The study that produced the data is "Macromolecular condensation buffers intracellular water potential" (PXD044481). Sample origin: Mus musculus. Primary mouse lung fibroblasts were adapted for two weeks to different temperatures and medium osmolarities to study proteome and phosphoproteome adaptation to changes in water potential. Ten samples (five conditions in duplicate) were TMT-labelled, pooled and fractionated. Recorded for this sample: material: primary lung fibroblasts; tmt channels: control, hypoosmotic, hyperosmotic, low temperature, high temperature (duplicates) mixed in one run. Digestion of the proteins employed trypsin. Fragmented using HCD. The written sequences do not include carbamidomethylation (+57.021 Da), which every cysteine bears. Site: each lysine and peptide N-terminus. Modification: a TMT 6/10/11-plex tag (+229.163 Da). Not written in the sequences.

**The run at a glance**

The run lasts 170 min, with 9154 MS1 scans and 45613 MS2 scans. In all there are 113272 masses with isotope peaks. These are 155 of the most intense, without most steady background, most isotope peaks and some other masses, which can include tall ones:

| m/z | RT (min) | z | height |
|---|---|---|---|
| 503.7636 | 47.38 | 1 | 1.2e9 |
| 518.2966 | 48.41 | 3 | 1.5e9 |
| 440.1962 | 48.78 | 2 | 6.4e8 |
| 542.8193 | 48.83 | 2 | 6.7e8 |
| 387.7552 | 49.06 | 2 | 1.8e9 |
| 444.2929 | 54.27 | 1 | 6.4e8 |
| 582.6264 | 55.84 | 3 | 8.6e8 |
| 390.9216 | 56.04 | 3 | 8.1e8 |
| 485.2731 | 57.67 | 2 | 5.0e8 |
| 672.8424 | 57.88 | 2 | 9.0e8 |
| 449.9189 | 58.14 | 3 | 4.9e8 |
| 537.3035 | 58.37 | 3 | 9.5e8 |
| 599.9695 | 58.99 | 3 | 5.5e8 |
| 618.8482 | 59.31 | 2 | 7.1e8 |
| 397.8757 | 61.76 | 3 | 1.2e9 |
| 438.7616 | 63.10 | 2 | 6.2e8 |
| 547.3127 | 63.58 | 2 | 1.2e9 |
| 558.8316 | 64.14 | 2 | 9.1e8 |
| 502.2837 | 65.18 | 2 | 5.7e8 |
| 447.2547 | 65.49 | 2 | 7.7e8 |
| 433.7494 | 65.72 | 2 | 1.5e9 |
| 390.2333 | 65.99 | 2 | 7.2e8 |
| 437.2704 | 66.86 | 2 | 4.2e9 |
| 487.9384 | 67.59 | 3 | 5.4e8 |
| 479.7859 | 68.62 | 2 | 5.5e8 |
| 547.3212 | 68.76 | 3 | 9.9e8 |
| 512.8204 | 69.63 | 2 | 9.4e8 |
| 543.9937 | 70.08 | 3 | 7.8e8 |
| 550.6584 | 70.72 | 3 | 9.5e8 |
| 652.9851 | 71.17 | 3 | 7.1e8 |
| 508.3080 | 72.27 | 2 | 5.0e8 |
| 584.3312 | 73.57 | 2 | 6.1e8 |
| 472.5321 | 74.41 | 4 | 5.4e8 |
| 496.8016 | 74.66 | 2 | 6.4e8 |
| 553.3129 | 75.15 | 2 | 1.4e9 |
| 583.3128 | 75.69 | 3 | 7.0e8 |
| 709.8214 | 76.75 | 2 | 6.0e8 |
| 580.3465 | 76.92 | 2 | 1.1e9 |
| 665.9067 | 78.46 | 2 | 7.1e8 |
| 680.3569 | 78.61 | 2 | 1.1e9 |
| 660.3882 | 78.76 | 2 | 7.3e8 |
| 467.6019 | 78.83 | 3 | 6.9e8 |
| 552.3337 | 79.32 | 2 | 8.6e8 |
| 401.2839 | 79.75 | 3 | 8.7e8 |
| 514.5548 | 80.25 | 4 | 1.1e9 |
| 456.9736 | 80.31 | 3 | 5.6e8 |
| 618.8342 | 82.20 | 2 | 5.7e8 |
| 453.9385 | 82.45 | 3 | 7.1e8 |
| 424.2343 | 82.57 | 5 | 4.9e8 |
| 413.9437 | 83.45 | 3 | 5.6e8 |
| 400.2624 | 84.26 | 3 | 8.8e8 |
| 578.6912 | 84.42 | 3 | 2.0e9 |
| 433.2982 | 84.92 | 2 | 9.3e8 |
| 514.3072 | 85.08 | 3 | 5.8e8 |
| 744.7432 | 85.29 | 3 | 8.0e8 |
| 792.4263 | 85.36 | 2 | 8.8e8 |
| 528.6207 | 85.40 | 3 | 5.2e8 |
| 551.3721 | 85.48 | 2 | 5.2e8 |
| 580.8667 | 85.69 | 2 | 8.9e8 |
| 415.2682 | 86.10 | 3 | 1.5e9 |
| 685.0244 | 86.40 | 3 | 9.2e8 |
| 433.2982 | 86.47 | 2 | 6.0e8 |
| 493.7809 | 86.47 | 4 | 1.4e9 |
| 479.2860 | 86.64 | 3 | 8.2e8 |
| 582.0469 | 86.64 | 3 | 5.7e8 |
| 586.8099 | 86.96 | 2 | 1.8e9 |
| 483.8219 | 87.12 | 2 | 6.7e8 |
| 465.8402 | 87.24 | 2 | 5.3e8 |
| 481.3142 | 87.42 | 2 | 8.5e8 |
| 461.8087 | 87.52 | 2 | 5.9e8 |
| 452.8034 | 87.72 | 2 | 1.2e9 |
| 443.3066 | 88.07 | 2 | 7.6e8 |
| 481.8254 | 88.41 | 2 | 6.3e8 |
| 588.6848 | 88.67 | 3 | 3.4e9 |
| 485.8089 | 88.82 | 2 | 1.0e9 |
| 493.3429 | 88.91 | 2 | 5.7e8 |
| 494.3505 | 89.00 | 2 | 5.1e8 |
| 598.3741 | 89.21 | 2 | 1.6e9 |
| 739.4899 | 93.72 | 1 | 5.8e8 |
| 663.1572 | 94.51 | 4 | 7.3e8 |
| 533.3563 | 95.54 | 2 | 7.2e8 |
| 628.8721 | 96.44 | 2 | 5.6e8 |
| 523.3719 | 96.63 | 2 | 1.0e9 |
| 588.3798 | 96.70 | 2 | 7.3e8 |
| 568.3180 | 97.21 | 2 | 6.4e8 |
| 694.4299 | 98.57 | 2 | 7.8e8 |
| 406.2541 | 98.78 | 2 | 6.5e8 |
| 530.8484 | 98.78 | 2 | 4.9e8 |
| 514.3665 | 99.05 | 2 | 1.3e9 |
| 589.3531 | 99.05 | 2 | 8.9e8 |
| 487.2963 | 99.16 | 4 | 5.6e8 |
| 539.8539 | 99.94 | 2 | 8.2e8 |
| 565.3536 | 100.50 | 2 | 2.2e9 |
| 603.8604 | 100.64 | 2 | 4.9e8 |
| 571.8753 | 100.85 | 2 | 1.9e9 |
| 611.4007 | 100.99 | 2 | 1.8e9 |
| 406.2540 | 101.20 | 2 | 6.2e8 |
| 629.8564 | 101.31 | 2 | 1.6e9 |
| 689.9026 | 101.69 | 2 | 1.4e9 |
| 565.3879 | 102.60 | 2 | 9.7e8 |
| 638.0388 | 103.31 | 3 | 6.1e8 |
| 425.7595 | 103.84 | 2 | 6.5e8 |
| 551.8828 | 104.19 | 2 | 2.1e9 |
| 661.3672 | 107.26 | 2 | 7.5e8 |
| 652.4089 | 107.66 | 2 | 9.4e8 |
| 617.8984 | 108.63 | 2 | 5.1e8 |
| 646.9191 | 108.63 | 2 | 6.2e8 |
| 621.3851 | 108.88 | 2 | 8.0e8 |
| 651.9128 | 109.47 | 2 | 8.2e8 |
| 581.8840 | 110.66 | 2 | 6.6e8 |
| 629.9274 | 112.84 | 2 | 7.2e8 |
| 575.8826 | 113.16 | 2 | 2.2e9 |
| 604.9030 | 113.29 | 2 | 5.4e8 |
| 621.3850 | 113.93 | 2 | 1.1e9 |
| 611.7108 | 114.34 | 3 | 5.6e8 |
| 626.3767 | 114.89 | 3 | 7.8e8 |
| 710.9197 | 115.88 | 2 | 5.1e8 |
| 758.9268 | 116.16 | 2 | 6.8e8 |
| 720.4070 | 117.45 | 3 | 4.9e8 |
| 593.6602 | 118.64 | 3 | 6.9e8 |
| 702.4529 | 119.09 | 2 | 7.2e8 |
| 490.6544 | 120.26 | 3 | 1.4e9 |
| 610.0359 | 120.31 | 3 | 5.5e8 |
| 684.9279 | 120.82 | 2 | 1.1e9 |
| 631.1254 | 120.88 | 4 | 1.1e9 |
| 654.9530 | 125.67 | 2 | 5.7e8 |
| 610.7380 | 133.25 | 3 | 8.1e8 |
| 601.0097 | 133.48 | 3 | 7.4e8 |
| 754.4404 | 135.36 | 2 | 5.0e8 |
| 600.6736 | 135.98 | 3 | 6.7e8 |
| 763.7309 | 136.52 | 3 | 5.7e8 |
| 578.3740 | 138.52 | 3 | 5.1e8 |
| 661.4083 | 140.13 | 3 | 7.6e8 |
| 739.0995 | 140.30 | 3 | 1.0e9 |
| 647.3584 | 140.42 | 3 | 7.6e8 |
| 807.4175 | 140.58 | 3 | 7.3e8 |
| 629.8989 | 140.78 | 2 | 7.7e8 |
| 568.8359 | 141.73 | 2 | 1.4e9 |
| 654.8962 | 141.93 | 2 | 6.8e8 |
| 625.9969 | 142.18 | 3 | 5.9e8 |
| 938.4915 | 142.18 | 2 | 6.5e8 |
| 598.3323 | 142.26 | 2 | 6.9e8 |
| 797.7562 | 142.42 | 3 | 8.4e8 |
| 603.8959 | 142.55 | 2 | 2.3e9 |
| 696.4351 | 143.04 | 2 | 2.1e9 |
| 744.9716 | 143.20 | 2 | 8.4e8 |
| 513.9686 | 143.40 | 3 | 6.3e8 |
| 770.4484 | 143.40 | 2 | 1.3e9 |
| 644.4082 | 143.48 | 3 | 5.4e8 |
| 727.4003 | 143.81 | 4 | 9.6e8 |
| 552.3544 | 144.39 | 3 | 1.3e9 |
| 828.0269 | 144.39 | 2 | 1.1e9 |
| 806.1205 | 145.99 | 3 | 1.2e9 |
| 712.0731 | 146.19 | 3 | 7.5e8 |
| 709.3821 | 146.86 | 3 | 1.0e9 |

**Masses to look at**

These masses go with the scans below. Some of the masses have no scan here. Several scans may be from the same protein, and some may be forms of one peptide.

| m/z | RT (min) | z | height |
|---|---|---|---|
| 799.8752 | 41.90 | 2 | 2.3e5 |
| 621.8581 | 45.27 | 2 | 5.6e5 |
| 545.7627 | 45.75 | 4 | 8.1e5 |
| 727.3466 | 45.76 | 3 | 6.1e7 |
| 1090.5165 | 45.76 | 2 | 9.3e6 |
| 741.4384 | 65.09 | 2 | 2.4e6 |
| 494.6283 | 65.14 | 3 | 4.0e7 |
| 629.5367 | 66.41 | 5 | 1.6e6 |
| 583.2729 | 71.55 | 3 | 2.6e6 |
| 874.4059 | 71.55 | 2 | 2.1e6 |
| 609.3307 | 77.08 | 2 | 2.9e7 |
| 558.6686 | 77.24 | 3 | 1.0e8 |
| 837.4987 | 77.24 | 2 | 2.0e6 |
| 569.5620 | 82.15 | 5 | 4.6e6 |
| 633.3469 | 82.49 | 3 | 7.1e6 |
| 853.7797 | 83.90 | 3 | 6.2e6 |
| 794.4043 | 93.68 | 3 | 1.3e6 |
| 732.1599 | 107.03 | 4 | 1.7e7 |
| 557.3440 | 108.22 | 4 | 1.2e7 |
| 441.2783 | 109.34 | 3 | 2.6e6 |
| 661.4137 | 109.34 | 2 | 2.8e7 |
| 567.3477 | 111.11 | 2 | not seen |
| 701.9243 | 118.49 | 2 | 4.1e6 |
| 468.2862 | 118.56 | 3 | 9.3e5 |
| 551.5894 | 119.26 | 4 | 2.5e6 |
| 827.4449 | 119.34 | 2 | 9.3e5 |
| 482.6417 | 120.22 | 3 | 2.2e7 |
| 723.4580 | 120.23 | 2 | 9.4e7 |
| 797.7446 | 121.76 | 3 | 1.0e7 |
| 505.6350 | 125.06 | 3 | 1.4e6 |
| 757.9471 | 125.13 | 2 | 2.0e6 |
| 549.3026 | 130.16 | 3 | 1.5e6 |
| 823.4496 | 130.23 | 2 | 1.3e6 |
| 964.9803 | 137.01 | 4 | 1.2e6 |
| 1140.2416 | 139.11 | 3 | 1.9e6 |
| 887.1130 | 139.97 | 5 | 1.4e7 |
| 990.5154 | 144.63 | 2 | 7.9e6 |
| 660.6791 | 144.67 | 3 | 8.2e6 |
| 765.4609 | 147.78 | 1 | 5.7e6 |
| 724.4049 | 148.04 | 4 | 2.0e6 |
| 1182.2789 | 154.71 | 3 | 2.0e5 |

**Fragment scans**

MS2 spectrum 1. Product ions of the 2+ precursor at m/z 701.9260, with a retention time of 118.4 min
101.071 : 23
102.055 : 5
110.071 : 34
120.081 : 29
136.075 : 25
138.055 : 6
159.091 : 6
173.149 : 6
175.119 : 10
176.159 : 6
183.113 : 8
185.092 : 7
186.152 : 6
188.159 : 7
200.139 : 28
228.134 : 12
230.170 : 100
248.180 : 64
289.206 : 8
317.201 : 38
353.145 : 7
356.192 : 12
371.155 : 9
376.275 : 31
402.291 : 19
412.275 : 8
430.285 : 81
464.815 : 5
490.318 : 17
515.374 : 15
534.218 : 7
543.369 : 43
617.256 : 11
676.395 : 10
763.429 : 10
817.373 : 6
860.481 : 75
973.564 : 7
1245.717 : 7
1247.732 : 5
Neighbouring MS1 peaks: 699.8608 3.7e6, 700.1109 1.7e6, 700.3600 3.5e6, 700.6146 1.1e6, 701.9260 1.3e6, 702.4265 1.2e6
Annotation: 376.275: y1+; 490.318: y2+; 676.395: y3+; 763.429: y4+; 860.481: y5+; 973.564: y6+; 317.201: b1+; 430.285: b2+; 543.369: b3+; 412.275: b2-H2O+; 289.206: a1+; 402.291: a2+; 515.374: a3+; 185.092: PS internal; 159.091: immonium W; 230.170: whole tag
Best hit: SLIPSWNK
How sure: 0.99

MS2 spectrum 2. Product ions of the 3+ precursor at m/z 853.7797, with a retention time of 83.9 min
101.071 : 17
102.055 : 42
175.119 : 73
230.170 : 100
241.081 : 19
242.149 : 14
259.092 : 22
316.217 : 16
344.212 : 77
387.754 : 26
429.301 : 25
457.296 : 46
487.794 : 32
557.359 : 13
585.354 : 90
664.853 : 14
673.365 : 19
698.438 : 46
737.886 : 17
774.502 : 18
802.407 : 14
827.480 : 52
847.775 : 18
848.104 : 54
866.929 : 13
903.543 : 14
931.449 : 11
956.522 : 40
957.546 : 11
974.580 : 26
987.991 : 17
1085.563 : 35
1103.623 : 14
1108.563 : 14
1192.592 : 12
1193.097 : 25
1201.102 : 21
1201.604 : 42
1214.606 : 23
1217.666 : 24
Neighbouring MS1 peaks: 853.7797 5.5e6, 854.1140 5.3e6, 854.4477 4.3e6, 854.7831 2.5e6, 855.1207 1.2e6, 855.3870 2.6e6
Annotation: 175.119: y1+; 774.502: y4+; 387.754: y4++; 903.543: y5+; 974.580: y6+; 487.794: y6++; 1103.623: y7+; 1217.666: y8+; 673.365: y9++; 737.886: y10++; 802.407: y11++; 866.929: y12++; 931.449: y13++; 987.991: y14++; 1108.563: y16++; 344.212: b1+; 457.296: b2+; 585.354: b3+; 698.438: b4+; 827.480: b5+; 956.522: b6+; 1085.563: b7+; 1214.606: b8+; 957.546: y6-NH3+; 664.853: y9-NH3++; 316.217: a1+; 429.301: a2+; 557.359: a3+; 847.775: prec-H2O+++; 848.104: prec-NH3+++; 241.081: EE-H2O internal; 242.149: LQ internal; 259.092: EE internal; 101.071: immonium Q; 102.055: immonium E; 230.170: whole tag
Best hit: NLQLEEEEQNEAELKER
How sure: 0.99

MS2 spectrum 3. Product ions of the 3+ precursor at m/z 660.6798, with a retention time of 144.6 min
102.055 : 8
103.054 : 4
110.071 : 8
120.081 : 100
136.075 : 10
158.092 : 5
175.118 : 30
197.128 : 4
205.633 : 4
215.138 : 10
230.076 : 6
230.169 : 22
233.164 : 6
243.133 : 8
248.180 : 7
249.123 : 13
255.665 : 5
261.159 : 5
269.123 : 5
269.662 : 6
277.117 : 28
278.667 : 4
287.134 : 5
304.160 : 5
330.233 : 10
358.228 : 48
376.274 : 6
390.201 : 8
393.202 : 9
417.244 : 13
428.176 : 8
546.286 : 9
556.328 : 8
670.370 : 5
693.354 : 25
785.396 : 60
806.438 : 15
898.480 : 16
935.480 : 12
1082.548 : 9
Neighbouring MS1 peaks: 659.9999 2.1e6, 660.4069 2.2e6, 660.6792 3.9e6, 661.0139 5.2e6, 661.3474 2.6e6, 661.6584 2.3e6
Annotation: 175.118: y1+; 304.160: y2+; 417.244: y3+; 546.286: y4+; 693.354: y5+; 806.438: y6+; 935.480: y7+; 1082.548: y8+; 358.228: b1+; 556.328: b3+; 670.370: b4+; 785.396: b5+; 898.480: b6+; 158.092: y1-NH3+; 287.134: y2-NH3+; 330.233: a1+; 215.138: EI-CO internal; 230.076: ND internal; 233.164: LF-CO internal; 243.133: EI internal; 249.123: FE-CO internal; 261.159: LF internal; 277.117: FE internal; 390.201: LFE internal; 428.176: PTND internal; 102.055: immonium E; 120.081: immonium F; 230.169: whole tag
Best hit: QPTNDLFEIFEIER
How sure: 0.99

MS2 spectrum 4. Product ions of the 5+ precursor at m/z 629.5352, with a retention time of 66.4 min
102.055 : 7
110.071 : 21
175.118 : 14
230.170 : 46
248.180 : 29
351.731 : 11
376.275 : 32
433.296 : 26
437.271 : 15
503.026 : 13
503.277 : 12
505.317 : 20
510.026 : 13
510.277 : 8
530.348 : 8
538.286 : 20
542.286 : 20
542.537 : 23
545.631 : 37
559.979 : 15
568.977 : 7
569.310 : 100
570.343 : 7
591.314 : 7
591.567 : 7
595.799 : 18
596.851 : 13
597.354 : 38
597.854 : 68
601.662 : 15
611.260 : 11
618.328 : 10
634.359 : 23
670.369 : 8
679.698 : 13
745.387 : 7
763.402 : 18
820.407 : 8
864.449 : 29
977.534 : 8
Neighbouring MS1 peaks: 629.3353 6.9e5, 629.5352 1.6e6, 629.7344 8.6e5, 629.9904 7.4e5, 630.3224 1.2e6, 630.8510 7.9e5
Annotation: 376.275: y1+; 505.317: y2+; 634.359: y3+; 763.402: y4+; 864.449: y5+; 977.534: y6+; 351.731: b2++; 538.286: b5++; 595.799: b6++; 545.631: b8+++; 569.310: b9+++; 601.662: b10+++; 679.698: b12+++; 745.387: y4-H2O+; 102.055: immonium E; 110.071: immonium H; 230.170: whole tag
Best hit: KDEEN[Deamidated]DSKAPPHELTEEEK as its M+1 isotope
How sure: 0.90

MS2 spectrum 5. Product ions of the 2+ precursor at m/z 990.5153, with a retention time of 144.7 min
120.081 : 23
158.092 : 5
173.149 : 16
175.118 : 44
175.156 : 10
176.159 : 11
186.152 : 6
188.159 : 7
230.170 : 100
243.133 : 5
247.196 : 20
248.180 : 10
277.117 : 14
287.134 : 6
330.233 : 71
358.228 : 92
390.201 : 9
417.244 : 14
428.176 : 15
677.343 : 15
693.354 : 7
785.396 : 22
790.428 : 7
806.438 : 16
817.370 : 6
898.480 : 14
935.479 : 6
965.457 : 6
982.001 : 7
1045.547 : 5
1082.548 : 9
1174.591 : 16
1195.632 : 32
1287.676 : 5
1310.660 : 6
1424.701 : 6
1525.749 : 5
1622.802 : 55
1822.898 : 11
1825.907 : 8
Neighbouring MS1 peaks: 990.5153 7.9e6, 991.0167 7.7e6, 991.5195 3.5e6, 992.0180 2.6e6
Same neutral mass as scan 3, in a different charge state and at about the same time. The peaks in common include that scan's b5+, b6+, y1+, y3+, y5+, y6+, y7+ and y8+.
Annotation: 175.118: y1+; 417.244: y3+; 693.354: y5+; 806.438: y6+; 935.479: y7+; 1082.548: y8+; 1195.632: y9+; 1310.660: y10+; 1424.701: y11+; 1525.749: y12+; 1622.802: y13+; 358.228: b1+; 785.396: b5+; 898.480: b6+; 1045.547: b7+; 1174.591: b8+; 1287.676: b9+; 158.092: y1-NH3+; 287.134: y2-NH3+; 330.233: a1+; 982.001: prec-NH3++; 243.133: EI internal; 277.117: FE internal; 390.201: LFE internal; 428.176: PTND internal; 120.081: immonium F; 230.170: whole tag
Best hit: QPTNDLFEIFEIER
How sure: 0.99

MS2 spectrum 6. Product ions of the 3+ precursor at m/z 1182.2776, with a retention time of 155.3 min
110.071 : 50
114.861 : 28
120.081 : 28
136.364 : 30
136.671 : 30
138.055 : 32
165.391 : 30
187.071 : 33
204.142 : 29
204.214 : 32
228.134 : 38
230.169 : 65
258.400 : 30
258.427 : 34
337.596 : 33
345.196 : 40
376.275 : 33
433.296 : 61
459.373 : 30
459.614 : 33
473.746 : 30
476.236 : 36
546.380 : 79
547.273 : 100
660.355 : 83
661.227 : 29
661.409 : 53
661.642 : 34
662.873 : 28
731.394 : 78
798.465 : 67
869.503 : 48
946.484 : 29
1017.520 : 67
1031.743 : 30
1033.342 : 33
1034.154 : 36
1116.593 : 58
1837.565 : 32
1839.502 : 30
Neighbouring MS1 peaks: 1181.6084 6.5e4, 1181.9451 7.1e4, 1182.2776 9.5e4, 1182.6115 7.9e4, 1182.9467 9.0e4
Annotation: nothing assigned
Best hit: no confident match

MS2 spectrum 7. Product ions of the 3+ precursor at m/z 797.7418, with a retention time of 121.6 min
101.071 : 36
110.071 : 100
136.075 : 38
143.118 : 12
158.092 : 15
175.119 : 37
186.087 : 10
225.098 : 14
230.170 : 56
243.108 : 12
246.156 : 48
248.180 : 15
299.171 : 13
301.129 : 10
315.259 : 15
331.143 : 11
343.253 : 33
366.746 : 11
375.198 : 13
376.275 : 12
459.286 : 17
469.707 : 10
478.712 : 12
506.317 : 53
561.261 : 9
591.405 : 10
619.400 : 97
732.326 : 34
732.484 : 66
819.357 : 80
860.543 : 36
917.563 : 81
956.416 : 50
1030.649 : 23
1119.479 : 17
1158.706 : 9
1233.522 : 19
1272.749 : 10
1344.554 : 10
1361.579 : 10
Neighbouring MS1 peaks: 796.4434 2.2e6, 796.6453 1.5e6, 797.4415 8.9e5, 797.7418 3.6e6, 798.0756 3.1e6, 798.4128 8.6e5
Annotation: 175.119: y1+; 246.156: y2+; 375.198: y3+; 561.261: y5+; 732.326: y7+; 819.357: y8+; 956.416: y9+; 478.712: y9++; 1119.479: y10+; 1233.522: y11+; 1361.579: y12+; 343.253: b1+; 506.317: b2+; 619.400: b3+; 732.484: b4+; 860.543: b5+; 917.563: b6+; 1030.649: b7+; 1158.706: b8+; 1272.749: b9+; 158.092: y1-NH3+; 469.707: y9-H2O++; 1344.554: y12-NH3+; 315.259: a1+; 591.405: a3+; 186.087: QG internal; 225.098: HS internal; 243.108: QN internal; 299.171: LQG internal; 301.129: YH internal; 101.071: immonium Q; 110.071: immonium H; 136.075: immonium Y; 230.170: whole tag
Best hit: LYLLQGIQNYHSGNGEEAR
How sure: 0.99

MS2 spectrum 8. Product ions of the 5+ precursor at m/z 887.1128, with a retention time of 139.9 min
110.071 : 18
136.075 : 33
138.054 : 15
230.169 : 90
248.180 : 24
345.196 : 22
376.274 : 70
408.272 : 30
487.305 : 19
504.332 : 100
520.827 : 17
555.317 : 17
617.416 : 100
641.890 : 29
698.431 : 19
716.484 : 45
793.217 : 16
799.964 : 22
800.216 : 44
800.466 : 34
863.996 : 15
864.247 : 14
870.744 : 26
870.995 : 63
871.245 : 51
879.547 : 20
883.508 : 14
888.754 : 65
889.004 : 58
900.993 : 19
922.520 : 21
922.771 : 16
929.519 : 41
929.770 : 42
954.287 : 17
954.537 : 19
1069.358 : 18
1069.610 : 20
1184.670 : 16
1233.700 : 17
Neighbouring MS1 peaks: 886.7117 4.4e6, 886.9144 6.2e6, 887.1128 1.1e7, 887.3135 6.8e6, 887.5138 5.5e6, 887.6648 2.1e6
Annotation: 376.274: y1+; 504.332: y2+; 617.416: y3+; 716.484: y4+; 879.547: y5+; 1233.700: y9+; 345.196: b1+; 408.272: b3++; 520.827: b5++; 641.890: b7++; 698.431: b8++; 1184.670: b14++; 487.305: y2-NH3+; 136.075: immonium Y; 230.169: whole tag
Best hit: DIKPQLELIEDEEKLKETQPGEAYVIQK as its M+2 isotope
How sure: 0.85
Alternatives: DIKPQLELIEDEEKLKETQ[Deamidated]PGEAYVIQK as its M+1 isotope (0.05)

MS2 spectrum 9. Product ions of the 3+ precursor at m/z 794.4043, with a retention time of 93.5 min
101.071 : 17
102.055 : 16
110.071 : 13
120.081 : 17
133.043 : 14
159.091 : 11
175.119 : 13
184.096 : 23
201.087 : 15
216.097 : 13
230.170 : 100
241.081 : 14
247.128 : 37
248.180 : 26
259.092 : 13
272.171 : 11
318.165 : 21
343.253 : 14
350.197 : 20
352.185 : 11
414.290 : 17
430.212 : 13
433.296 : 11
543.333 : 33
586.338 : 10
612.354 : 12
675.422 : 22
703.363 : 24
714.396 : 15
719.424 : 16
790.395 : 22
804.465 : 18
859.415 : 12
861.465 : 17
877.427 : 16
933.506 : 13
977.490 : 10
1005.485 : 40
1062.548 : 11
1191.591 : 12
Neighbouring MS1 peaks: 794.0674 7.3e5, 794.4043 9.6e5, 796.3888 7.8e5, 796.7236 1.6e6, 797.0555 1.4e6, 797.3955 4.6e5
Annotation: nothing assigned
Best hit: no peptide assigned

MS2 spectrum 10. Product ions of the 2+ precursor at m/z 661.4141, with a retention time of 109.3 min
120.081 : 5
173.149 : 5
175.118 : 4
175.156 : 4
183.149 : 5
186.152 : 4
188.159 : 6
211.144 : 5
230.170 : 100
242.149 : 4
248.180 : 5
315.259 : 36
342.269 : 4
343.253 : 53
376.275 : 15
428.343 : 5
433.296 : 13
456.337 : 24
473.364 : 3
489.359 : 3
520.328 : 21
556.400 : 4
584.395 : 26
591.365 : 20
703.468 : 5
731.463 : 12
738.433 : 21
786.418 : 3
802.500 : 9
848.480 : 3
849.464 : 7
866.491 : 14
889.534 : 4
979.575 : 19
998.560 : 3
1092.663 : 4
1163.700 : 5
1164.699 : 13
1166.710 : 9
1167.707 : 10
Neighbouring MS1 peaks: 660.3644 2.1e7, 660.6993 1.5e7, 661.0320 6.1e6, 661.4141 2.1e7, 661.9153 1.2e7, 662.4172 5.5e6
Annotation: 376.275: y1+; 433.296: y2+; 520.328: y3+; 591.365: y4+; 738.433: y5+; 866.491: y6+; 979.575: y7+; 343.253: b1+; 456.337: b2+; 584.395: b3+; 731.463: b4+; 802.500: b5+; 889.534: b6+; 848.480: y6-H2O+; 849.464: y6-NH3+; 315.259: a1+; 428.343: a2+; 556.400: a3+; 703.468: a4+; 242.149: IQ internal; 120.081: immonium F; 230.170: whole tag
Best hit: IIQFASGK
How sure: 0.99

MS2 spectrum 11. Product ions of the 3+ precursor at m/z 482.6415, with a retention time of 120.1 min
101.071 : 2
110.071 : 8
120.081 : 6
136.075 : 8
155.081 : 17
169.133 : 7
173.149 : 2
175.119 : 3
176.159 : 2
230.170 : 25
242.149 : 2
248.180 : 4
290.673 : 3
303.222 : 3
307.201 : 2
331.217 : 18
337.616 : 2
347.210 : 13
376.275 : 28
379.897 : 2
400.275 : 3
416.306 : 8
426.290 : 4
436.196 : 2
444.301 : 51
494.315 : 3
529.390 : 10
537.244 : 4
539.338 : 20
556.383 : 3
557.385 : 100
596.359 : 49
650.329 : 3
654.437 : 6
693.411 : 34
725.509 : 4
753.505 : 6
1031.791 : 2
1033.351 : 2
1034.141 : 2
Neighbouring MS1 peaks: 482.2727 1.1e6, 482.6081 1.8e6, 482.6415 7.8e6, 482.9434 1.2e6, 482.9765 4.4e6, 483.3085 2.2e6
Annotation: 376.275: y1+; 539.338: y2+; 596.359: y3+; 693.411: y4+; 347.210: y4++; 331.217: b1+; 444.301: b2+; 557.385: b3+; 654.437: b4+; 753.505: b5+; 426.290: b2-H2O+; 303.222: a1+; 416.306: a2+; 529.390: a3+; 725.509: a5+; 155.081: PG internal; 136.075: immonium Y; 230.170: whole tag
Best hit: TLLPVPGYK
How sure: 0.99

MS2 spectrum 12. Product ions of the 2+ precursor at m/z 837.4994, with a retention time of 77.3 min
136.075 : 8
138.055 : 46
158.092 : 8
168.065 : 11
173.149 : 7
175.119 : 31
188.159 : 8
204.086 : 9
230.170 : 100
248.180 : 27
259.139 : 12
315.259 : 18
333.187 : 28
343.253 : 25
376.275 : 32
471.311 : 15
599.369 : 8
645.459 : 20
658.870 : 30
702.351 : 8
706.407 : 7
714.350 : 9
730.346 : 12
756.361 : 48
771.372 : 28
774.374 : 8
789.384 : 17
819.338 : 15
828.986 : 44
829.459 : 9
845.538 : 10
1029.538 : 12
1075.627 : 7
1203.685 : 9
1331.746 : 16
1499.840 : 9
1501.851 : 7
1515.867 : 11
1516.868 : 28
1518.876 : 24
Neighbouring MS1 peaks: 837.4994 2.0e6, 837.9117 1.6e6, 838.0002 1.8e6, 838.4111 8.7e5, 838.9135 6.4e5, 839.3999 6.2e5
Annotation: 376.275: y1+; 645.459: y3+; 845.538: y5+; 1075.627: y7+; 1203.685: y8+; 1331.746: y9+; 343.253: b1+; 471.311: b2+; 599.369: b3+; 829.459: b5+; 1029.538: b7+; 315.259: a1+; 828.986: prec-NH3++; 230.170: whole tag
Best hit: LQQTEAELRK
How sure: 0.99

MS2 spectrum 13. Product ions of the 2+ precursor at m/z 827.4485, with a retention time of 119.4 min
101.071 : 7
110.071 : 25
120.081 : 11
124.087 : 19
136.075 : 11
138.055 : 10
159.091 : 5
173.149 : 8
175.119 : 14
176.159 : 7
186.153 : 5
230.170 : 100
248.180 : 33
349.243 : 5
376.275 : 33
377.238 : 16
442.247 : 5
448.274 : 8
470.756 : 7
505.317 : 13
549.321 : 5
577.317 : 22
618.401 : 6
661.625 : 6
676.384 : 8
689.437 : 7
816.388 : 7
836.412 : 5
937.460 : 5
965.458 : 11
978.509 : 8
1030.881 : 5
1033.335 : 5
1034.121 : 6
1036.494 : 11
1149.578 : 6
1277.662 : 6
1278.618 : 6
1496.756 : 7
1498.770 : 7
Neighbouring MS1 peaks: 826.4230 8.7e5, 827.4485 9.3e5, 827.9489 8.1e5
Annotation: 376.275: y1+; 505.317: y2+; 618.401: y3+; 689.437: y4+; 978.509: y6+; 1277.662: y9+; 377.238: b1+; 448.274: b2+; 577.317: b3+; 676.384: b4+; 836.412: b5+; 965.458: b6+; 1036.494: b7+; 1149.578: b8+; 1278.618: b9+; 349.243: a1+; 549.321: a3+; 937.460: a6+; 120.081: immonium F; 230.170: whole tag
Best hit: FAEVCEALEK
How sure: 0.99

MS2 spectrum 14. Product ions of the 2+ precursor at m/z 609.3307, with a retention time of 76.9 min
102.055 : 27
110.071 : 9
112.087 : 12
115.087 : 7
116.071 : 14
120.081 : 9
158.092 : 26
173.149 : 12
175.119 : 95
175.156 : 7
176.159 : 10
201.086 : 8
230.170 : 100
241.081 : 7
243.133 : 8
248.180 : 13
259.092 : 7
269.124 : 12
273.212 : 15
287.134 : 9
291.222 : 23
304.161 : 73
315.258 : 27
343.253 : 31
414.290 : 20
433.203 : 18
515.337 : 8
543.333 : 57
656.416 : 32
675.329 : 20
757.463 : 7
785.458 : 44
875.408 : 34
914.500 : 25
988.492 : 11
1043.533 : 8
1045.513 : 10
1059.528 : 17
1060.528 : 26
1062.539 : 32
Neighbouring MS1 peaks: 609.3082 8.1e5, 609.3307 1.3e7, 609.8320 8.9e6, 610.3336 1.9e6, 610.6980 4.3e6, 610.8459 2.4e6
Annotation: 175.119: y1+; 304.161: y2+; 433.203: y3+; 675.329: y5+; 875.408: y7+; 343.253: b1+; 414.290: b2+; 543.333: b3+; 656.416: b4+; 785.458: b5+; 914.500: b6+; 158.092: y1-NH3+; 287.134: y2-NH3+; 315.258: a1+; 515.337: a3+; 757.463: a5+; 201.086: AE internal; 241.081: EE-H2O internal; 243.133: EL internal; 259.092: EE internal; 102.055: immonium E; 112.087: immonium R-NH3; 230.170: whole tag
Best hit: IAELEEER
How sure: 0.99

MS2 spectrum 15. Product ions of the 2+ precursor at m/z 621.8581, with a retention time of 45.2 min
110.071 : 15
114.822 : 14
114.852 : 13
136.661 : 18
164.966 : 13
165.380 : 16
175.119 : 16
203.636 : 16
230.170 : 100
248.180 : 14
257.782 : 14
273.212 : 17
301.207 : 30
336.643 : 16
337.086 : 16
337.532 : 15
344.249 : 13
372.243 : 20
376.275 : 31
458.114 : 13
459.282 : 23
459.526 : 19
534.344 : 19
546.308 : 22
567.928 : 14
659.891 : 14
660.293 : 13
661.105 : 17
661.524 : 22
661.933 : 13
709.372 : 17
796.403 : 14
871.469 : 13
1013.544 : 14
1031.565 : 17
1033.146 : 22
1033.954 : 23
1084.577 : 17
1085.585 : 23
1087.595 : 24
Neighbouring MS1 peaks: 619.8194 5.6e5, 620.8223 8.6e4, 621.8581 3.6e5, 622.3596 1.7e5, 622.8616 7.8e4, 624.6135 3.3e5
Annotation: 376.275: y1+; 534.344: y3+; 871.469: y6+; 301.207: b1+; 372.243: b2+; 546.308: b4+; 709.372: b5+; 796.403: b6+; 273.212: a1+; 344.249: a2+; 230.170: whole tag
Best hit: AASSYSAK
How sure: 0.99

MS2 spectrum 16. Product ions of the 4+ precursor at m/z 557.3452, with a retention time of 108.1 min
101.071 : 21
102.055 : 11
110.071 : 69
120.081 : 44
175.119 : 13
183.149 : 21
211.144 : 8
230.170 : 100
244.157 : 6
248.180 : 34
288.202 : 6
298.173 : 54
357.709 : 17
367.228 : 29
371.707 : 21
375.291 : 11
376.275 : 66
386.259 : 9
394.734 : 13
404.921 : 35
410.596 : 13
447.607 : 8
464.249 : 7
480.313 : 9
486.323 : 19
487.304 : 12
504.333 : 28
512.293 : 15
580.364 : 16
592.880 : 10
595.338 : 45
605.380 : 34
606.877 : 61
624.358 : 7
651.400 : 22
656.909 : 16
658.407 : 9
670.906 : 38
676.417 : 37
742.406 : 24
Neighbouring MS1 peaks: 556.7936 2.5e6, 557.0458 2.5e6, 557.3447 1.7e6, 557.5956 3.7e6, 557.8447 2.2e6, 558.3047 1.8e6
Annotation: 376.275: y1+; 504.333: y2+; 605.380: y3+; 676.417: y4+; 367.228: b1+; 480.313: b2+; 595.338: b3+; 298.173: b3++; 742.406: b4+; 371.707: b4++; 606.877: b6++; 404.921: b6+++; 670.906: b7++; 447.607: b7+++; 486.323: y2-H2O+; 487.304: y2-NH3+; 244.157: y2-NH3++; 658.407: y4-H2O+; 183.149: PL-CO internal; 211.144: PL internal; 101.071: immonium Q; 110.071: immonium H; 120.081: immonium F; 230.170: whole tag
Best hit: HLDFLKQPLATQK
How sure: 0.99

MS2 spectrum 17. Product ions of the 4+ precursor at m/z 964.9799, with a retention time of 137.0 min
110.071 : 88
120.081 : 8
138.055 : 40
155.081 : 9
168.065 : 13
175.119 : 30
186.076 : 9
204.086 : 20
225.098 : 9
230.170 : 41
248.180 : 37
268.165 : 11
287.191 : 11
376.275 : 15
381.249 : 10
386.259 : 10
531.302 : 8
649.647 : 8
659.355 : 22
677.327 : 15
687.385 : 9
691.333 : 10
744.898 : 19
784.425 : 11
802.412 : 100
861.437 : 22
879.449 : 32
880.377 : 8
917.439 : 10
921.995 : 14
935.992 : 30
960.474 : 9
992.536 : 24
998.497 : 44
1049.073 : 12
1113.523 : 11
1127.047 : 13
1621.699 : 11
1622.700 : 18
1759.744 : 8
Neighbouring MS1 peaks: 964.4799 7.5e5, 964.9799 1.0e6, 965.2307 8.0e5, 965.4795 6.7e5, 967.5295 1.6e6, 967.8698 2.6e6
Annotation: 175.119: y1+; 531.302: y4+; 691.333: y5+; 861.437: y7+; 998.497: y8+; 1113.523: y9+; 1759.744: y14+; 880.377: y14++; 287.191: b1+; 386.259: b2+; 659.355: b5+; 917.439: b7+; 687.385: b9++; 744.898: b10++; 802.412: b11++; 879.449: b13++; 935.992: b14++; 992.536: b15++; 1049.073: b16++; 960.474: prec-NH3++++; 155.081: PG internal; 225.098: HS internal; 268.165: PGI internal; 381.249: PGIL internal; 110.071: immonium H; 120.081: immonium F; 230.170: whole tag
Best hit: GVSADEEVKDDPGILIHSCN[Deamidated]FDHGLCGWIR as its M+1 isotope
How sure: 0.55
Alternatives: GVSADEEVKDDPGILIHSCNFDHGLCGWIR as its M+2 isotope (0.35)

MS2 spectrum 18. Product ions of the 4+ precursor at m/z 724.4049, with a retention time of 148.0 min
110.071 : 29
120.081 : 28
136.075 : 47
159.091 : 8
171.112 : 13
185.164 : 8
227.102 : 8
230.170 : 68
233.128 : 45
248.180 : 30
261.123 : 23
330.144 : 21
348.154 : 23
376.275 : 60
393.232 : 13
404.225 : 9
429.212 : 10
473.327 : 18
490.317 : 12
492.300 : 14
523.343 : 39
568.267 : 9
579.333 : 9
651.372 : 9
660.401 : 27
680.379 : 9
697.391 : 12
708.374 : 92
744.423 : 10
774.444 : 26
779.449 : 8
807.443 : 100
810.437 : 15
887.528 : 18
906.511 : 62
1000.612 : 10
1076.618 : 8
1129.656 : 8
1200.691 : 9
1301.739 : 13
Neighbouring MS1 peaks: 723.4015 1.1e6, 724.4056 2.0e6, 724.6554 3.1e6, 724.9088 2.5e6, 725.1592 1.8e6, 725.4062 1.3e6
Annotation: 376.275: y1+; 523.343: y2+; 660.401: y3+; 774.444: y4+; 887.528: y5+; 1000.612: y6+; 1129.656: y7+; 1200.691: y8+; 1301.739: y9+; 651.372: y9++; 744.423: y11++; 393.232: b1+; 492.300: b2+; 579.333: b3+; 708.374: b4+; 807.443: b5+; 906.511: b6+; 1076.618: b8+; 680.379: a4+; 779.449: a5+; 171.112: IG internal; 233.128: PY-CO internal; 261.123: PY internal; 330.144: PYS-H2O internal; 348.154: PYS internal; 110.071: immonium H; 120.081: immonium F; 136.075: immonium Y; 230.170: whole tag
Best hit: YVSEVVIGAPYSVTAELLNHFK
How sure: 0.99

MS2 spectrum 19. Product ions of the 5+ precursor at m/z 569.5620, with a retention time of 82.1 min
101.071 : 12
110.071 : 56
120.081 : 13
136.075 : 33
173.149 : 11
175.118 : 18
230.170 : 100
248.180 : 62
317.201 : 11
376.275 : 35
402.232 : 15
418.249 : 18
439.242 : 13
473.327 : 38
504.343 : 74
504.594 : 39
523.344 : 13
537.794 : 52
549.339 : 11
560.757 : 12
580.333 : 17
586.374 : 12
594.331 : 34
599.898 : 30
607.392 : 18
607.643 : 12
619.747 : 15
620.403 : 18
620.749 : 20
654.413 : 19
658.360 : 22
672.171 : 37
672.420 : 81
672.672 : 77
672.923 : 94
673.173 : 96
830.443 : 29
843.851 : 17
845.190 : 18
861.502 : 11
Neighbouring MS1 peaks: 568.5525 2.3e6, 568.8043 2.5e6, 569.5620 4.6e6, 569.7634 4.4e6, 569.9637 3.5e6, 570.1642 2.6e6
Annotation: 376.275: y1+; 473.327: y2+; 599.898: y7++; 317.201: b1+; 418.249: b2+; 830.443: b6+; 549.339: b9+++; 230.170: whole tag
Best hit: STPLSDTKKPSALKPK
How sure: 0.90

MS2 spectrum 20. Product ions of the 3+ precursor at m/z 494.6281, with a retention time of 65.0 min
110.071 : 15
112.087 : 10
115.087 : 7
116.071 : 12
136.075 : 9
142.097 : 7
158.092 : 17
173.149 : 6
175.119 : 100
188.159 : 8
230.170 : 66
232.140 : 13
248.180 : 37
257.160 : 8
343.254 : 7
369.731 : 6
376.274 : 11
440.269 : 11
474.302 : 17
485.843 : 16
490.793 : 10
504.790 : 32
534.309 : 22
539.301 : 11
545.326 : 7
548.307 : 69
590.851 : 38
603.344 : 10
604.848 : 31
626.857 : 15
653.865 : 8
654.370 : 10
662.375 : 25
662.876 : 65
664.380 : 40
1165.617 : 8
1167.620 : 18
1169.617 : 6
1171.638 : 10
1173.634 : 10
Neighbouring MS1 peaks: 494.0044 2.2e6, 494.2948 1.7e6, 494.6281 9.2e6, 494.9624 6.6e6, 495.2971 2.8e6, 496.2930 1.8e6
Annotation: 175.119: y1+; 474.302: y4+; 603.344: y5+; 545.326: y7++; 440.269: b3++; 504.790: b4++; 548.307: b5++; 604.848: b6++; 158.092: y1-NH3+; 257.160: y2-NH3+; 539.301: b5-H2O++; 112.087: immonium R-NH3; 136.075: immonium Y; 230.170: whole tag
Best hit: YKEESLVR
How sure: 0.99

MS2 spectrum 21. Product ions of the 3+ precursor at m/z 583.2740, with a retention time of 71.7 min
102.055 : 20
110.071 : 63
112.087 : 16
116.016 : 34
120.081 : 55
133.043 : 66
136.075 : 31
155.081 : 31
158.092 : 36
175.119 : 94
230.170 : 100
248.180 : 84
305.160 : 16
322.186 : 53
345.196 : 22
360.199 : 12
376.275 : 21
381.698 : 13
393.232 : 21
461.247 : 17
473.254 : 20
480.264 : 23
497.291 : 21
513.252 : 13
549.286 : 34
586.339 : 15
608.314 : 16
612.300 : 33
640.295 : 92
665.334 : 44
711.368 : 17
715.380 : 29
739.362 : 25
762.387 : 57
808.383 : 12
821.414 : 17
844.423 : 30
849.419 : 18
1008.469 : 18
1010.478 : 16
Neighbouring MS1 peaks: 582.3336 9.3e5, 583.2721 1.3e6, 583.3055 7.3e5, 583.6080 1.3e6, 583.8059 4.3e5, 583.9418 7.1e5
Annotation: 175.119: y1+; 360.199: y3+; 461.247: y4+; 608.314: y5+; 665.334: y6+; 762.387: y7+; 381.698: y7++; 849.419: y8+; 393.232: b1+; 480.264: b2+; 640.295: b3+; 739.362: b4+; 158.092: y1-NH3+; 612.300: a3+; 711.368: a4+; 155.081: PG internal; 112.087: immonium R-NH3; 120.081: immonium F; 133.043: immonium C(cam); 136.075: immonium Y; 230.170: whole tag
Best hit: YSCVCSPGFTGQR
How sure: 0.99

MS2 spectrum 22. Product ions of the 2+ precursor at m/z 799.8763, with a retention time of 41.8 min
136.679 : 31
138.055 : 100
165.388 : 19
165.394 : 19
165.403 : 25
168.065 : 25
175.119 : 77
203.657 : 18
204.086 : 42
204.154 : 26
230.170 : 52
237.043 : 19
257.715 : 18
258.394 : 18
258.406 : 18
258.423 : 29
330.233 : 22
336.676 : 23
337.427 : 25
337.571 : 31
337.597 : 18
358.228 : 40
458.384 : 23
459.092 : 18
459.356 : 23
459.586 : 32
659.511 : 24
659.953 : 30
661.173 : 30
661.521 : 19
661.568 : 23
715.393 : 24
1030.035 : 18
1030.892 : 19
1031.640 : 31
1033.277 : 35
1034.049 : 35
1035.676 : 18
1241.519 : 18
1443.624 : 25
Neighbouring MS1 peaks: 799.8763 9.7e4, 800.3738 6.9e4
Annotation: 175.119: y1+; 1241.519: y10+; 358.228: b1+; 715.393: b4+; 330.233: a1+; 230.170: whole tag
Best hit: QTQQACFSEDR
How sure: 0.90

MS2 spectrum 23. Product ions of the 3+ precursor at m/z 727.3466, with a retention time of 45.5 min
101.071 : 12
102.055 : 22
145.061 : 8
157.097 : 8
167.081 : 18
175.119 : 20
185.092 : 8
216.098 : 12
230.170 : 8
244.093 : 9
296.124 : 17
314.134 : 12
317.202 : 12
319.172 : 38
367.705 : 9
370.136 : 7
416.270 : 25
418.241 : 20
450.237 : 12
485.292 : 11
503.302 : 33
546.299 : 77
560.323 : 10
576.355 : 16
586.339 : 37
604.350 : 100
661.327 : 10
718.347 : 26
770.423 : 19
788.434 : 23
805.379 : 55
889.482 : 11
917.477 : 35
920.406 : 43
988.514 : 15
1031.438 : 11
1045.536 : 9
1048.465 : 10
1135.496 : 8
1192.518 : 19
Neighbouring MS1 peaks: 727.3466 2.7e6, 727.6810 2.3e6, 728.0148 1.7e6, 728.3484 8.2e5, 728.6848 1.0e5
Annotation: 175.119: y1+; 319.172: y3+; 418.241: y4+; 546.299: y6+; 661.327: y7+; 718.347: y8+; 805.379: y9+; 920.406: y10+; 1048.465: y11+; 1135.496: y12+; 1192.518: y13+; 317.202: b1+; 416.270: b2+; 503.302: b3+; 604.350: b4+; 788.434: b6+; 917.477: b7+; 988.514: b8+; 1045.536: b9+; 1031.438: y11-NH3+; 485.292: b3-H2O+; 586.339: b4-H2O+; 770.423: b6-H2O+; 576.355: a4+; 889.482: a7+; 145.061: GS internal; 157.097: VG internal; 167.081: PS-H2O internal; 185.092: PS internal; 216.098: SQ internal; 244.093: QD internal; 296.124: PSE-H2O internal; 314.134: PSE internal; 101.071: immonium Q; 102.055: immonium E; 230.170: whole tag
Best hit: SVSTPSEAGSQDSGDGAVGSR
How sure: 0.99

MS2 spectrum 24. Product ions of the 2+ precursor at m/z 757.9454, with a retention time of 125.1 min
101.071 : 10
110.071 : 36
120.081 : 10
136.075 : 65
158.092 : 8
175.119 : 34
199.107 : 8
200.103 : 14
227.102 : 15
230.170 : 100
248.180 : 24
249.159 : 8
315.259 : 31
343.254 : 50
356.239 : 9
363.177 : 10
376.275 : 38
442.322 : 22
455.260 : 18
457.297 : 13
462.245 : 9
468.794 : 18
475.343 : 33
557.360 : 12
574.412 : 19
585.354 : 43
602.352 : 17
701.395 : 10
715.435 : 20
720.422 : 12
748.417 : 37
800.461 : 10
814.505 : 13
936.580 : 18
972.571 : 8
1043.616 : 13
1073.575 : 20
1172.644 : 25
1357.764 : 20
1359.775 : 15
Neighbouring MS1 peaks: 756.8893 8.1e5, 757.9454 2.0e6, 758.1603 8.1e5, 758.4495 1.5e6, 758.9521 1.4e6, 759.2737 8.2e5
Annotation: 175.119: y1+; 701.395: y7+; 800.461: y8+; 1073.575: y10+; 1172.644: y11+; 343.254: b1+; 442.322: b2+; 602.352: b3+; 715.435: b4+; 814.505: b5+; 972.571: b7+; 1043.616: b8+; 158.092: y1-NH3+; 455.260: y4-NH3+; 315.259: a1+; 230.170: whole tag
Best hit: LVCLVTGAPSIR
How sure: 0.99

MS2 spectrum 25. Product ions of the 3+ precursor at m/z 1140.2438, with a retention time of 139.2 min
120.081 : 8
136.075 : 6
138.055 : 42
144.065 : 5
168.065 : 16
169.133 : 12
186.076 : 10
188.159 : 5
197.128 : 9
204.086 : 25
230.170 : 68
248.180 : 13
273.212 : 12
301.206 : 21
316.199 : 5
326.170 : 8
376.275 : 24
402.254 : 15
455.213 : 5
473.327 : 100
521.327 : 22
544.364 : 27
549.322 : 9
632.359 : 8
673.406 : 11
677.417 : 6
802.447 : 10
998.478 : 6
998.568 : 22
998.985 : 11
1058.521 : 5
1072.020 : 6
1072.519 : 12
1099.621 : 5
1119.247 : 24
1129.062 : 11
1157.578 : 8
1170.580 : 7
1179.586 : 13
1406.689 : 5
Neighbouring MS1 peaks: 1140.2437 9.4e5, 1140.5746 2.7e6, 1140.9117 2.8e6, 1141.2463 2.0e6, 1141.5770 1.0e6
Annotation: 376.275: y1+; 473.327: y2+; 544.364: y3+; 673.406: y4+; 802.447: y5+; 998.568: y7+; 1099.621: y8+; 301.206: b1+; 402.254: b2+; 549.322: b3+; 632.359: b4-CH4SO+; 273.212: a1+; 521.327: a3+; 169.133: PV-CO internal; 197.128: PV internal; 326.170: PVE internal; 455.213: PVEE internal; 120.081: immonium F; 136.075: immonium Y; 230.170: whole tag
Best hit: ATFM[Oxidation]VGSYGPRPEEYEFLTPVEEAPK
How sure: 0.90

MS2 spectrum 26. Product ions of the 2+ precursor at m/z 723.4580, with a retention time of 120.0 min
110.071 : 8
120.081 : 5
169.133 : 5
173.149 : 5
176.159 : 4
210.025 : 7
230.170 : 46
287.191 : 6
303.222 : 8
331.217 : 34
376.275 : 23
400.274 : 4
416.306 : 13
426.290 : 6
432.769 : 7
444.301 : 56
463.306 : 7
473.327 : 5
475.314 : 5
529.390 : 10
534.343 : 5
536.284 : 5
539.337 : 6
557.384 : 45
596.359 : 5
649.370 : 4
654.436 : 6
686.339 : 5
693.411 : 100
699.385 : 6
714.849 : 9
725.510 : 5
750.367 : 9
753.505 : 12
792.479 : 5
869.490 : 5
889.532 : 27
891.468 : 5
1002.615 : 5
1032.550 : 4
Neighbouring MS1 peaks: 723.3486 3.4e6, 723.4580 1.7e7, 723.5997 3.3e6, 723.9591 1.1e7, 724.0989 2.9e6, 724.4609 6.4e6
Same neutral mass as scan 11, at another charge and at about the same time. The peaks in common include scan 11's b2+, b3+, b4+, b5+, y1+, y2+, y3+ and y4+.
Annotation: 376.275: y1+; 539.337: y2+; 596.359: y3+; 693.411: y4+; 792.479: y5+; 889.532: y6+; 1002.615: y7+; 331.217: b1+; 444.301: b2+; 557.384: b3+; 654.436: b4+; 753.505: b5+; 426.290: b2-H2O+; 303.222: a1+; 416.306: a2+; 529.390: a3+; 725.510: a5+; 230.170: whole tag
Best hit: TLLPVPGYK
How sure: 0.99

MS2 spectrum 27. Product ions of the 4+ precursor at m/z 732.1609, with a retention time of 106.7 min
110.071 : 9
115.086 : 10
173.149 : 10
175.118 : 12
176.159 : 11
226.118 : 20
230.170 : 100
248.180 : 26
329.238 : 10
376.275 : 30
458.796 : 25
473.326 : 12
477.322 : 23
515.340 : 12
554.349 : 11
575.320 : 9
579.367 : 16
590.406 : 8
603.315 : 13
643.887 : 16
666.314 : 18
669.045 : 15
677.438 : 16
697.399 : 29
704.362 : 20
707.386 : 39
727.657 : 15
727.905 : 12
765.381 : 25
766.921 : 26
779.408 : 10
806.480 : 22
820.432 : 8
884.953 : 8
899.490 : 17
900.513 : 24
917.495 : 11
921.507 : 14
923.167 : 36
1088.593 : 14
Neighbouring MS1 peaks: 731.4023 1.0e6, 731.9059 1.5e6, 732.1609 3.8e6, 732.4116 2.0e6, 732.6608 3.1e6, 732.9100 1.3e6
Annotation: 376.275: y1+; 477.322: y2+; 590.406: y3+; 677.438: y4+; 806.480: y5+; 921.507: y6+; 697.399: y8++; 820.432: y10++; 884.953: y11++; 458.796: b4++; 515.340: b5++; 579.367: b6++; 643.887: b7++; 766.921: b9++; 669.045: b11+++; 707.386: b12+++; 779.408: b14+++; 727.657: prec-H2O++++; 727.905: prec-NH3++++; 230.170: whole tag
Best hit: SLKELQEMDKDDESLTK
How sure: 0.99

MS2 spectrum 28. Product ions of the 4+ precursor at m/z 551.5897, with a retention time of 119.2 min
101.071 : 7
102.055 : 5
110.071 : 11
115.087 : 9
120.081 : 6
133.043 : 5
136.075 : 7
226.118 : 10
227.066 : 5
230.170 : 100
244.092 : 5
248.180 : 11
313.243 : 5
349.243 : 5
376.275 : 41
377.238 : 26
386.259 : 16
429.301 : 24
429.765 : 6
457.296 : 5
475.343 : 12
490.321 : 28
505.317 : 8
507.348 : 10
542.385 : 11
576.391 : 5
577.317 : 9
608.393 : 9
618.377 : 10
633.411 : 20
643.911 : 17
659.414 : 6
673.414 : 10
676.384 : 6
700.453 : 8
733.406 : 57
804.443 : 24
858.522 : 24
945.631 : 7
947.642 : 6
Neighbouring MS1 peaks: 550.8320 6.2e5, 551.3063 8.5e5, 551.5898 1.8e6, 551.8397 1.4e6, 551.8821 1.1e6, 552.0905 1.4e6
Annotation: 376.275: y1+; 475.343: y2+; 576.391: y3+; 633.411: y4+; 858.522: y6+; 429.765: y6++; 608.393: y7++; 643.911: y8++; 700.453: y9++; 377.238: b1+; 490.321: b2+; 618.377: b3+; 733.406: b4+; 804.443: b5+; 673.414: b8++; 349.243: a1+; 226.118: PQ internal; 244.092: QD internal; 429.301: AK internal; 542.385: LAK internal; 101.071: immonium Q; 120.081: immonium F; 230.170: whole tag
Best hit: FLQDALAKPQGTVK
How sure: 0.99

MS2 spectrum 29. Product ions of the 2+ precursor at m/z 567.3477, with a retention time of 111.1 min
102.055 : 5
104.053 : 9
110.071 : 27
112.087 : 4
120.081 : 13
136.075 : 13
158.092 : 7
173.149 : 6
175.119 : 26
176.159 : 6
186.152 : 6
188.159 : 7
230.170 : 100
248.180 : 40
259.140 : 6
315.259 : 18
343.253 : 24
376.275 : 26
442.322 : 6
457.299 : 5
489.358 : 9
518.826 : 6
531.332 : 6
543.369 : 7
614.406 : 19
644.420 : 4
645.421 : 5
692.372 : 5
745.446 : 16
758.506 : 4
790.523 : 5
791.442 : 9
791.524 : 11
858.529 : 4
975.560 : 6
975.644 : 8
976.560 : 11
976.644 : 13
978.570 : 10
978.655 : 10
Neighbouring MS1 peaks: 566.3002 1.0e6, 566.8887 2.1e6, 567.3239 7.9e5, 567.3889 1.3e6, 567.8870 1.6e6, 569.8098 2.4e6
Annotation: 175.119: y1+; 692.372: y6+; 791.442: y7+; 343.253: b1+; 442.322: b2+; 543.369: b3+; 614.406: b4+; 745.446: b5+; 858.529: b6+; 158.092: y1-NH3+; 259.140: y2-NH3+; 315.259: a1+; 104.053: immonium M; 112.087: immonium R-NH3; 230.170: whole tag
Best hit: LVTAMLTR
How sure: 0.99

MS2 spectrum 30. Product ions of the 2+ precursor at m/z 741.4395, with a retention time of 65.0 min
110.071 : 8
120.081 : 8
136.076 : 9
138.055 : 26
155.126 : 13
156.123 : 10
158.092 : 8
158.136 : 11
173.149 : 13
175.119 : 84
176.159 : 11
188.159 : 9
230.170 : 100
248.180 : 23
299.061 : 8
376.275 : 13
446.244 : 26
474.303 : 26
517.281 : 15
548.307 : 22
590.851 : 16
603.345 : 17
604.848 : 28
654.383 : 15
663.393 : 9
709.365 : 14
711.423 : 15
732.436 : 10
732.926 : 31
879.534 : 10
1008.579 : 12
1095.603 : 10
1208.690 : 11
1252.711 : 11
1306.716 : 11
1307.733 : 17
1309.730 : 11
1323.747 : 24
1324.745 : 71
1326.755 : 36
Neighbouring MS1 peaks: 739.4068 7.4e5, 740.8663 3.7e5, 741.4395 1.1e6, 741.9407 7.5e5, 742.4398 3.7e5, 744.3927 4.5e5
Same neutral mass as scan 20, in a different charge state and at about the same time. Shared peaks include scan 20's b5++, b6++, y1+, y4+ and y5+.
Annotation: 175.119: y1+; 474.303: y4+; 603.345: y5+; 879.534: b3+; 1008.579: b4+; 1095.603: b5+; 548.307: b5++; 1208.690: b6+; 604.848: b6++; 654.383: b7++; 158.092: y1-NH3+; 732.436: prec-H2O++; 732.926: prec-NH3++; 136.076: immonium Y; 230.170: whole tag
Best hit: YKEESLVR
How sure: 0.99

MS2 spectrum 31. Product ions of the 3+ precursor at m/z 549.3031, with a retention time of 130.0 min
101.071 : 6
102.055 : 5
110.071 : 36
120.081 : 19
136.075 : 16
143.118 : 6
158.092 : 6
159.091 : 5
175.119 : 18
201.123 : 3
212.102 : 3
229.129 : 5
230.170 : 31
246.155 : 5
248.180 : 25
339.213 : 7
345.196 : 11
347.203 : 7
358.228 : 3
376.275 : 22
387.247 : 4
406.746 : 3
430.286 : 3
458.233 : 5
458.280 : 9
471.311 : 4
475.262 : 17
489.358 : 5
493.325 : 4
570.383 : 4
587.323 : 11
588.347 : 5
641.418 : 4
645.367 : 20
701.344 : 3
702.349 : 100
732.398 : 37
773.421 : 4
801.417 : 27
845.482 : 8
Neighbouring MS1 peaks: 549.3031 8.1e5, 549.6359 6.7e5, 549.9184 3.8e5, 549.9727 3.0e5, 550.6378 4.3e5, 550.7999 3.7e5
Annotation: 175.119: y1+; 246.155: y2+; 347.203: y3+; 475.262: y4+; 588.347: y5+; 645.367: y6+; 732.398: y7+; 845.482: y8+; 345.196: b1+; 458.280: b2+; 587.323: b3+; 702.349: b4+; 801.417: b5+; 158.092: y1-NH3+; 229.129: y2-NH3+; 458.233: y4-NH3+; 430.286: a2+; 773.421: a5+; 201.123: LS internal; 101.071: immonium Q; 102.055: immonium E; 230.170: whole tag
Best hit: DIEDVLSGIQTAR
How sure: 0.99

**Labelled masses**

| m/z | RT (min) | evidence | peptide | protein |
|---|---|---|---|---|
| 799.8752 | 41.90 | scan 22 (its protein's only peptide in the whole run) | QTQQACFSEDR | Ankle2 (rests on one peptide) |
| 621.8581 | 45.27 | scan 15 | AASSYSAK | Vars1 |
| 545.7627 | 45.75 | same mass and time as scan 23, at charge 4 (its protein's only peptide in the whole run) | SVSTPSEAGSQDSGDGAVGSR | Dync1i2 (rests on one peptide) |
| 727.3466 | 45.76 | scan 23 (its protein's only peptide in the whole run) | SVSTPSEAGSQDSGDGAVGSR | Dync1i2 (rests on one peptide) |
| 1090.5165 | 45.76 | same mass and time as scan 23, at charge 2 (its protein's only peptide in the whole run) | SVSTPSEAGSQDSGDGAVGSR | Dync1i2 (rests on one peptide) |
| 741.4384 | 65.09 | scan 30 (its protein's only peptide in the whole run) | YKEESLVR | Tmem63a (rests on one peptide) |
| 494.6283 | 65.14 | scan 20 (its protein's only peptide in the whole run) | YKEESLVR | Tmem63a (rests on one peptide) |
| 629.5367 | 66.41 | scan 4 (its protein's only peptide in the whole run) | KDEEN[Deamidated]DSKAPPHELTEEEK as its M+1 isotope | Dync1i2 (rests on one peptide) |
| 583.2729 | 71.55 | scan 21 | YSCVCSPGFTGQR | Notch2 |
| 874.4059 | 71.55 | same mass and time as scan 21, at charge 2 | YSCVCSPGFTGQR | Notch2 |
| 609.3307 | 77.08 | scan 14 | IAELEEER | Map1b |
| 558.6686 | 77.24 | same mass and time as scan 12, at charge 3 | LQQTEAELRK | Vars1 |
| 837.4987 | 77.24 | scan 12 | LQQTEAELRK | Vars1 |
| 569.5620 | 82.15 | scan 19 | STPLSDTKKPSALKPK | Map1b |
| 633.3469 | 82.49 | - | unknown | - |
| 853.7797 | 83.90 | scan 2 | NLQLEEEEQNEAELKER | Nub1 |
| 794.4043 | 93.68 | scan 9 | unknown | - |
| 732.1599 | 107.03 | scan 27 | SLKELQEMDKDDESLTK | Arhgdib |
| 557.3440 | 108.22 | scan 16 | HLDFLKQPLATQK | Map1b |
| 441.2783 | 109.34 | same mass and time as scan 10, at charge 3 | IIQFASGK | Pcyt2 |
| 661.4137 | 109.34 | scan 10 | IIQFASGK | Pcyt2 |
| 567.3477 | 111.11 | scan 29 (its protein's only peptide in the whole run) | LVTAMLTR | Nbas (rests on one peptide) |
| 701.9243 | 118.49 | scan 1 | SLIPSWNK | Ogfod1 |
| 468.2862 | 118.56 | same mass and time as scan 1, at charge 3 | SLIPSWNK | Ogfod1 |
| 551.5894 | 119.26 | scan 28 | FLQDALAKPQGTVK | Dars2 |
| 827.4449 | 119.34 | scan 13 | FAEVCEALEK | Ogfod1 |
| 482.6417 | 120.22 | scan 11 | TLLPVPGYK | Vars1 |
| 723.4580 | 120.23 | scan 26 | TLLPVPGYK | Vars1 |
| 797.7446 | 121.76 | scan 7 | LYLLQGIQNYHSGNGEEAR | Nub1 |
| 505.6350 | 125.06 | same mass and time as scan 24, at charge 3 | LVCLVTGAPSIR | Dars2 |
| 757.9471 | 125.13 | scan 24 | LVCLVTGAPSIR | Dars2 |
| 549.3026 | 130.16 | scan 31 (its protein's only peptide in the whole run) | DIEDVLSGIQTAR | Micu2 (rests on one peptide) |
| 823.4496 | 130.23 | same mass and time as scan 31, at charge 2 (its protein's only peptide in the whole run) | DIEDVLSGIQTAR | Micu2 (rests on one peptide) |
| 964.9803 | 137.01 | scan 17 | GVSADEEVKDDPGILIHSCN[Deamidated]FDHGLCGWIR as its M+1 isotope (uncertain) | Npnt |
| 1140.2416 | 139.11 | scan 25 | ATFM[Oxidation]VGSYGPRPEEYEFLTPVEEAPK | Arhgdib |
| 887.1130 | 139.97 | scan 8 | DIKPQLELIEDEEKLKETQPGEAYVIQK as its M+2 isotope | Map1b |
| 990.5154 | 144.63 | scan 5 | QPTNDLFEIFEIER | Npnt |
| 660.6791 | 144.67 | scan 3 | QPTNDLFEIFEIER | Npnt |
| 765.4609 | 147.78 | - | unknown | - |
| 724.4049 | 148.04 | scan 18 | YVSEVVIGAPYSVTAELLNHFK | Pcyt2 |
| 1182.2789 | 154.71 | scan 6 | unknown | - |

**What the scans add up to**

- Scans 1 and 13: 2 peptides of Prolyl 3-hydroxylase OGFOD1 (Ogfod1, Q3U0K8). These scans cover residues 199-206 and 304-313 of its 545 residues.
- Scans 2 and 7: 2 peptides of NEDD8 ultimate buster 1 (Nub1, P54729). These scans cover residues 169-185 and 341-359 of its 614 residues.
- Scans 3, 5 and 17: 2 peptides of Nephronectin (Npnt, Q91V88). These scans cover residues 390-433 of its 561 residues.
- Scans 4 and 23: 2 peptides of Cytoplasmic dynein 1 intermediate chain 2 (Dync1i2, O88487). These scans cover residues 86-106 and 169-187 of its 612 residues.
- Scans 8, 14, 16 and 19: 4 peptides of Microtubule-associated protein 1B (Map1b, P14873). These scans cover residues 328-335, 507-519, 740-755 and 850-877 of its 2464 residues.
- Scans 10 and 18: 2 peptides of Ethanolamine-phosphate cytidylyltransferase (Pcyt2, Q922E4). These scans cover residues 218-225 and 298-319 of its 404 residues.
- Scans 11, 12, 15 and 26: 3 peptides of Valine--tRNA ligase (Vars1, Q9Z1Q9). These scans cover residues 498-506, 1222-1229 and 1242-1251 of its 1263 residues.
- Scans 24 and 28: 2 peptides of Aspartate--tRNA ligase, mitochondrial (Dars2, Q8BIP0). These scans cover residues 354-367 and 587-598 of its 653 residues.
- Scans 25 and 27: 2 peptides of Rho GDP-dissociation inhibitor 2 (Arhgdib, Q61599). These scans cover residues 30-46 and 138-163 of its 200 residues.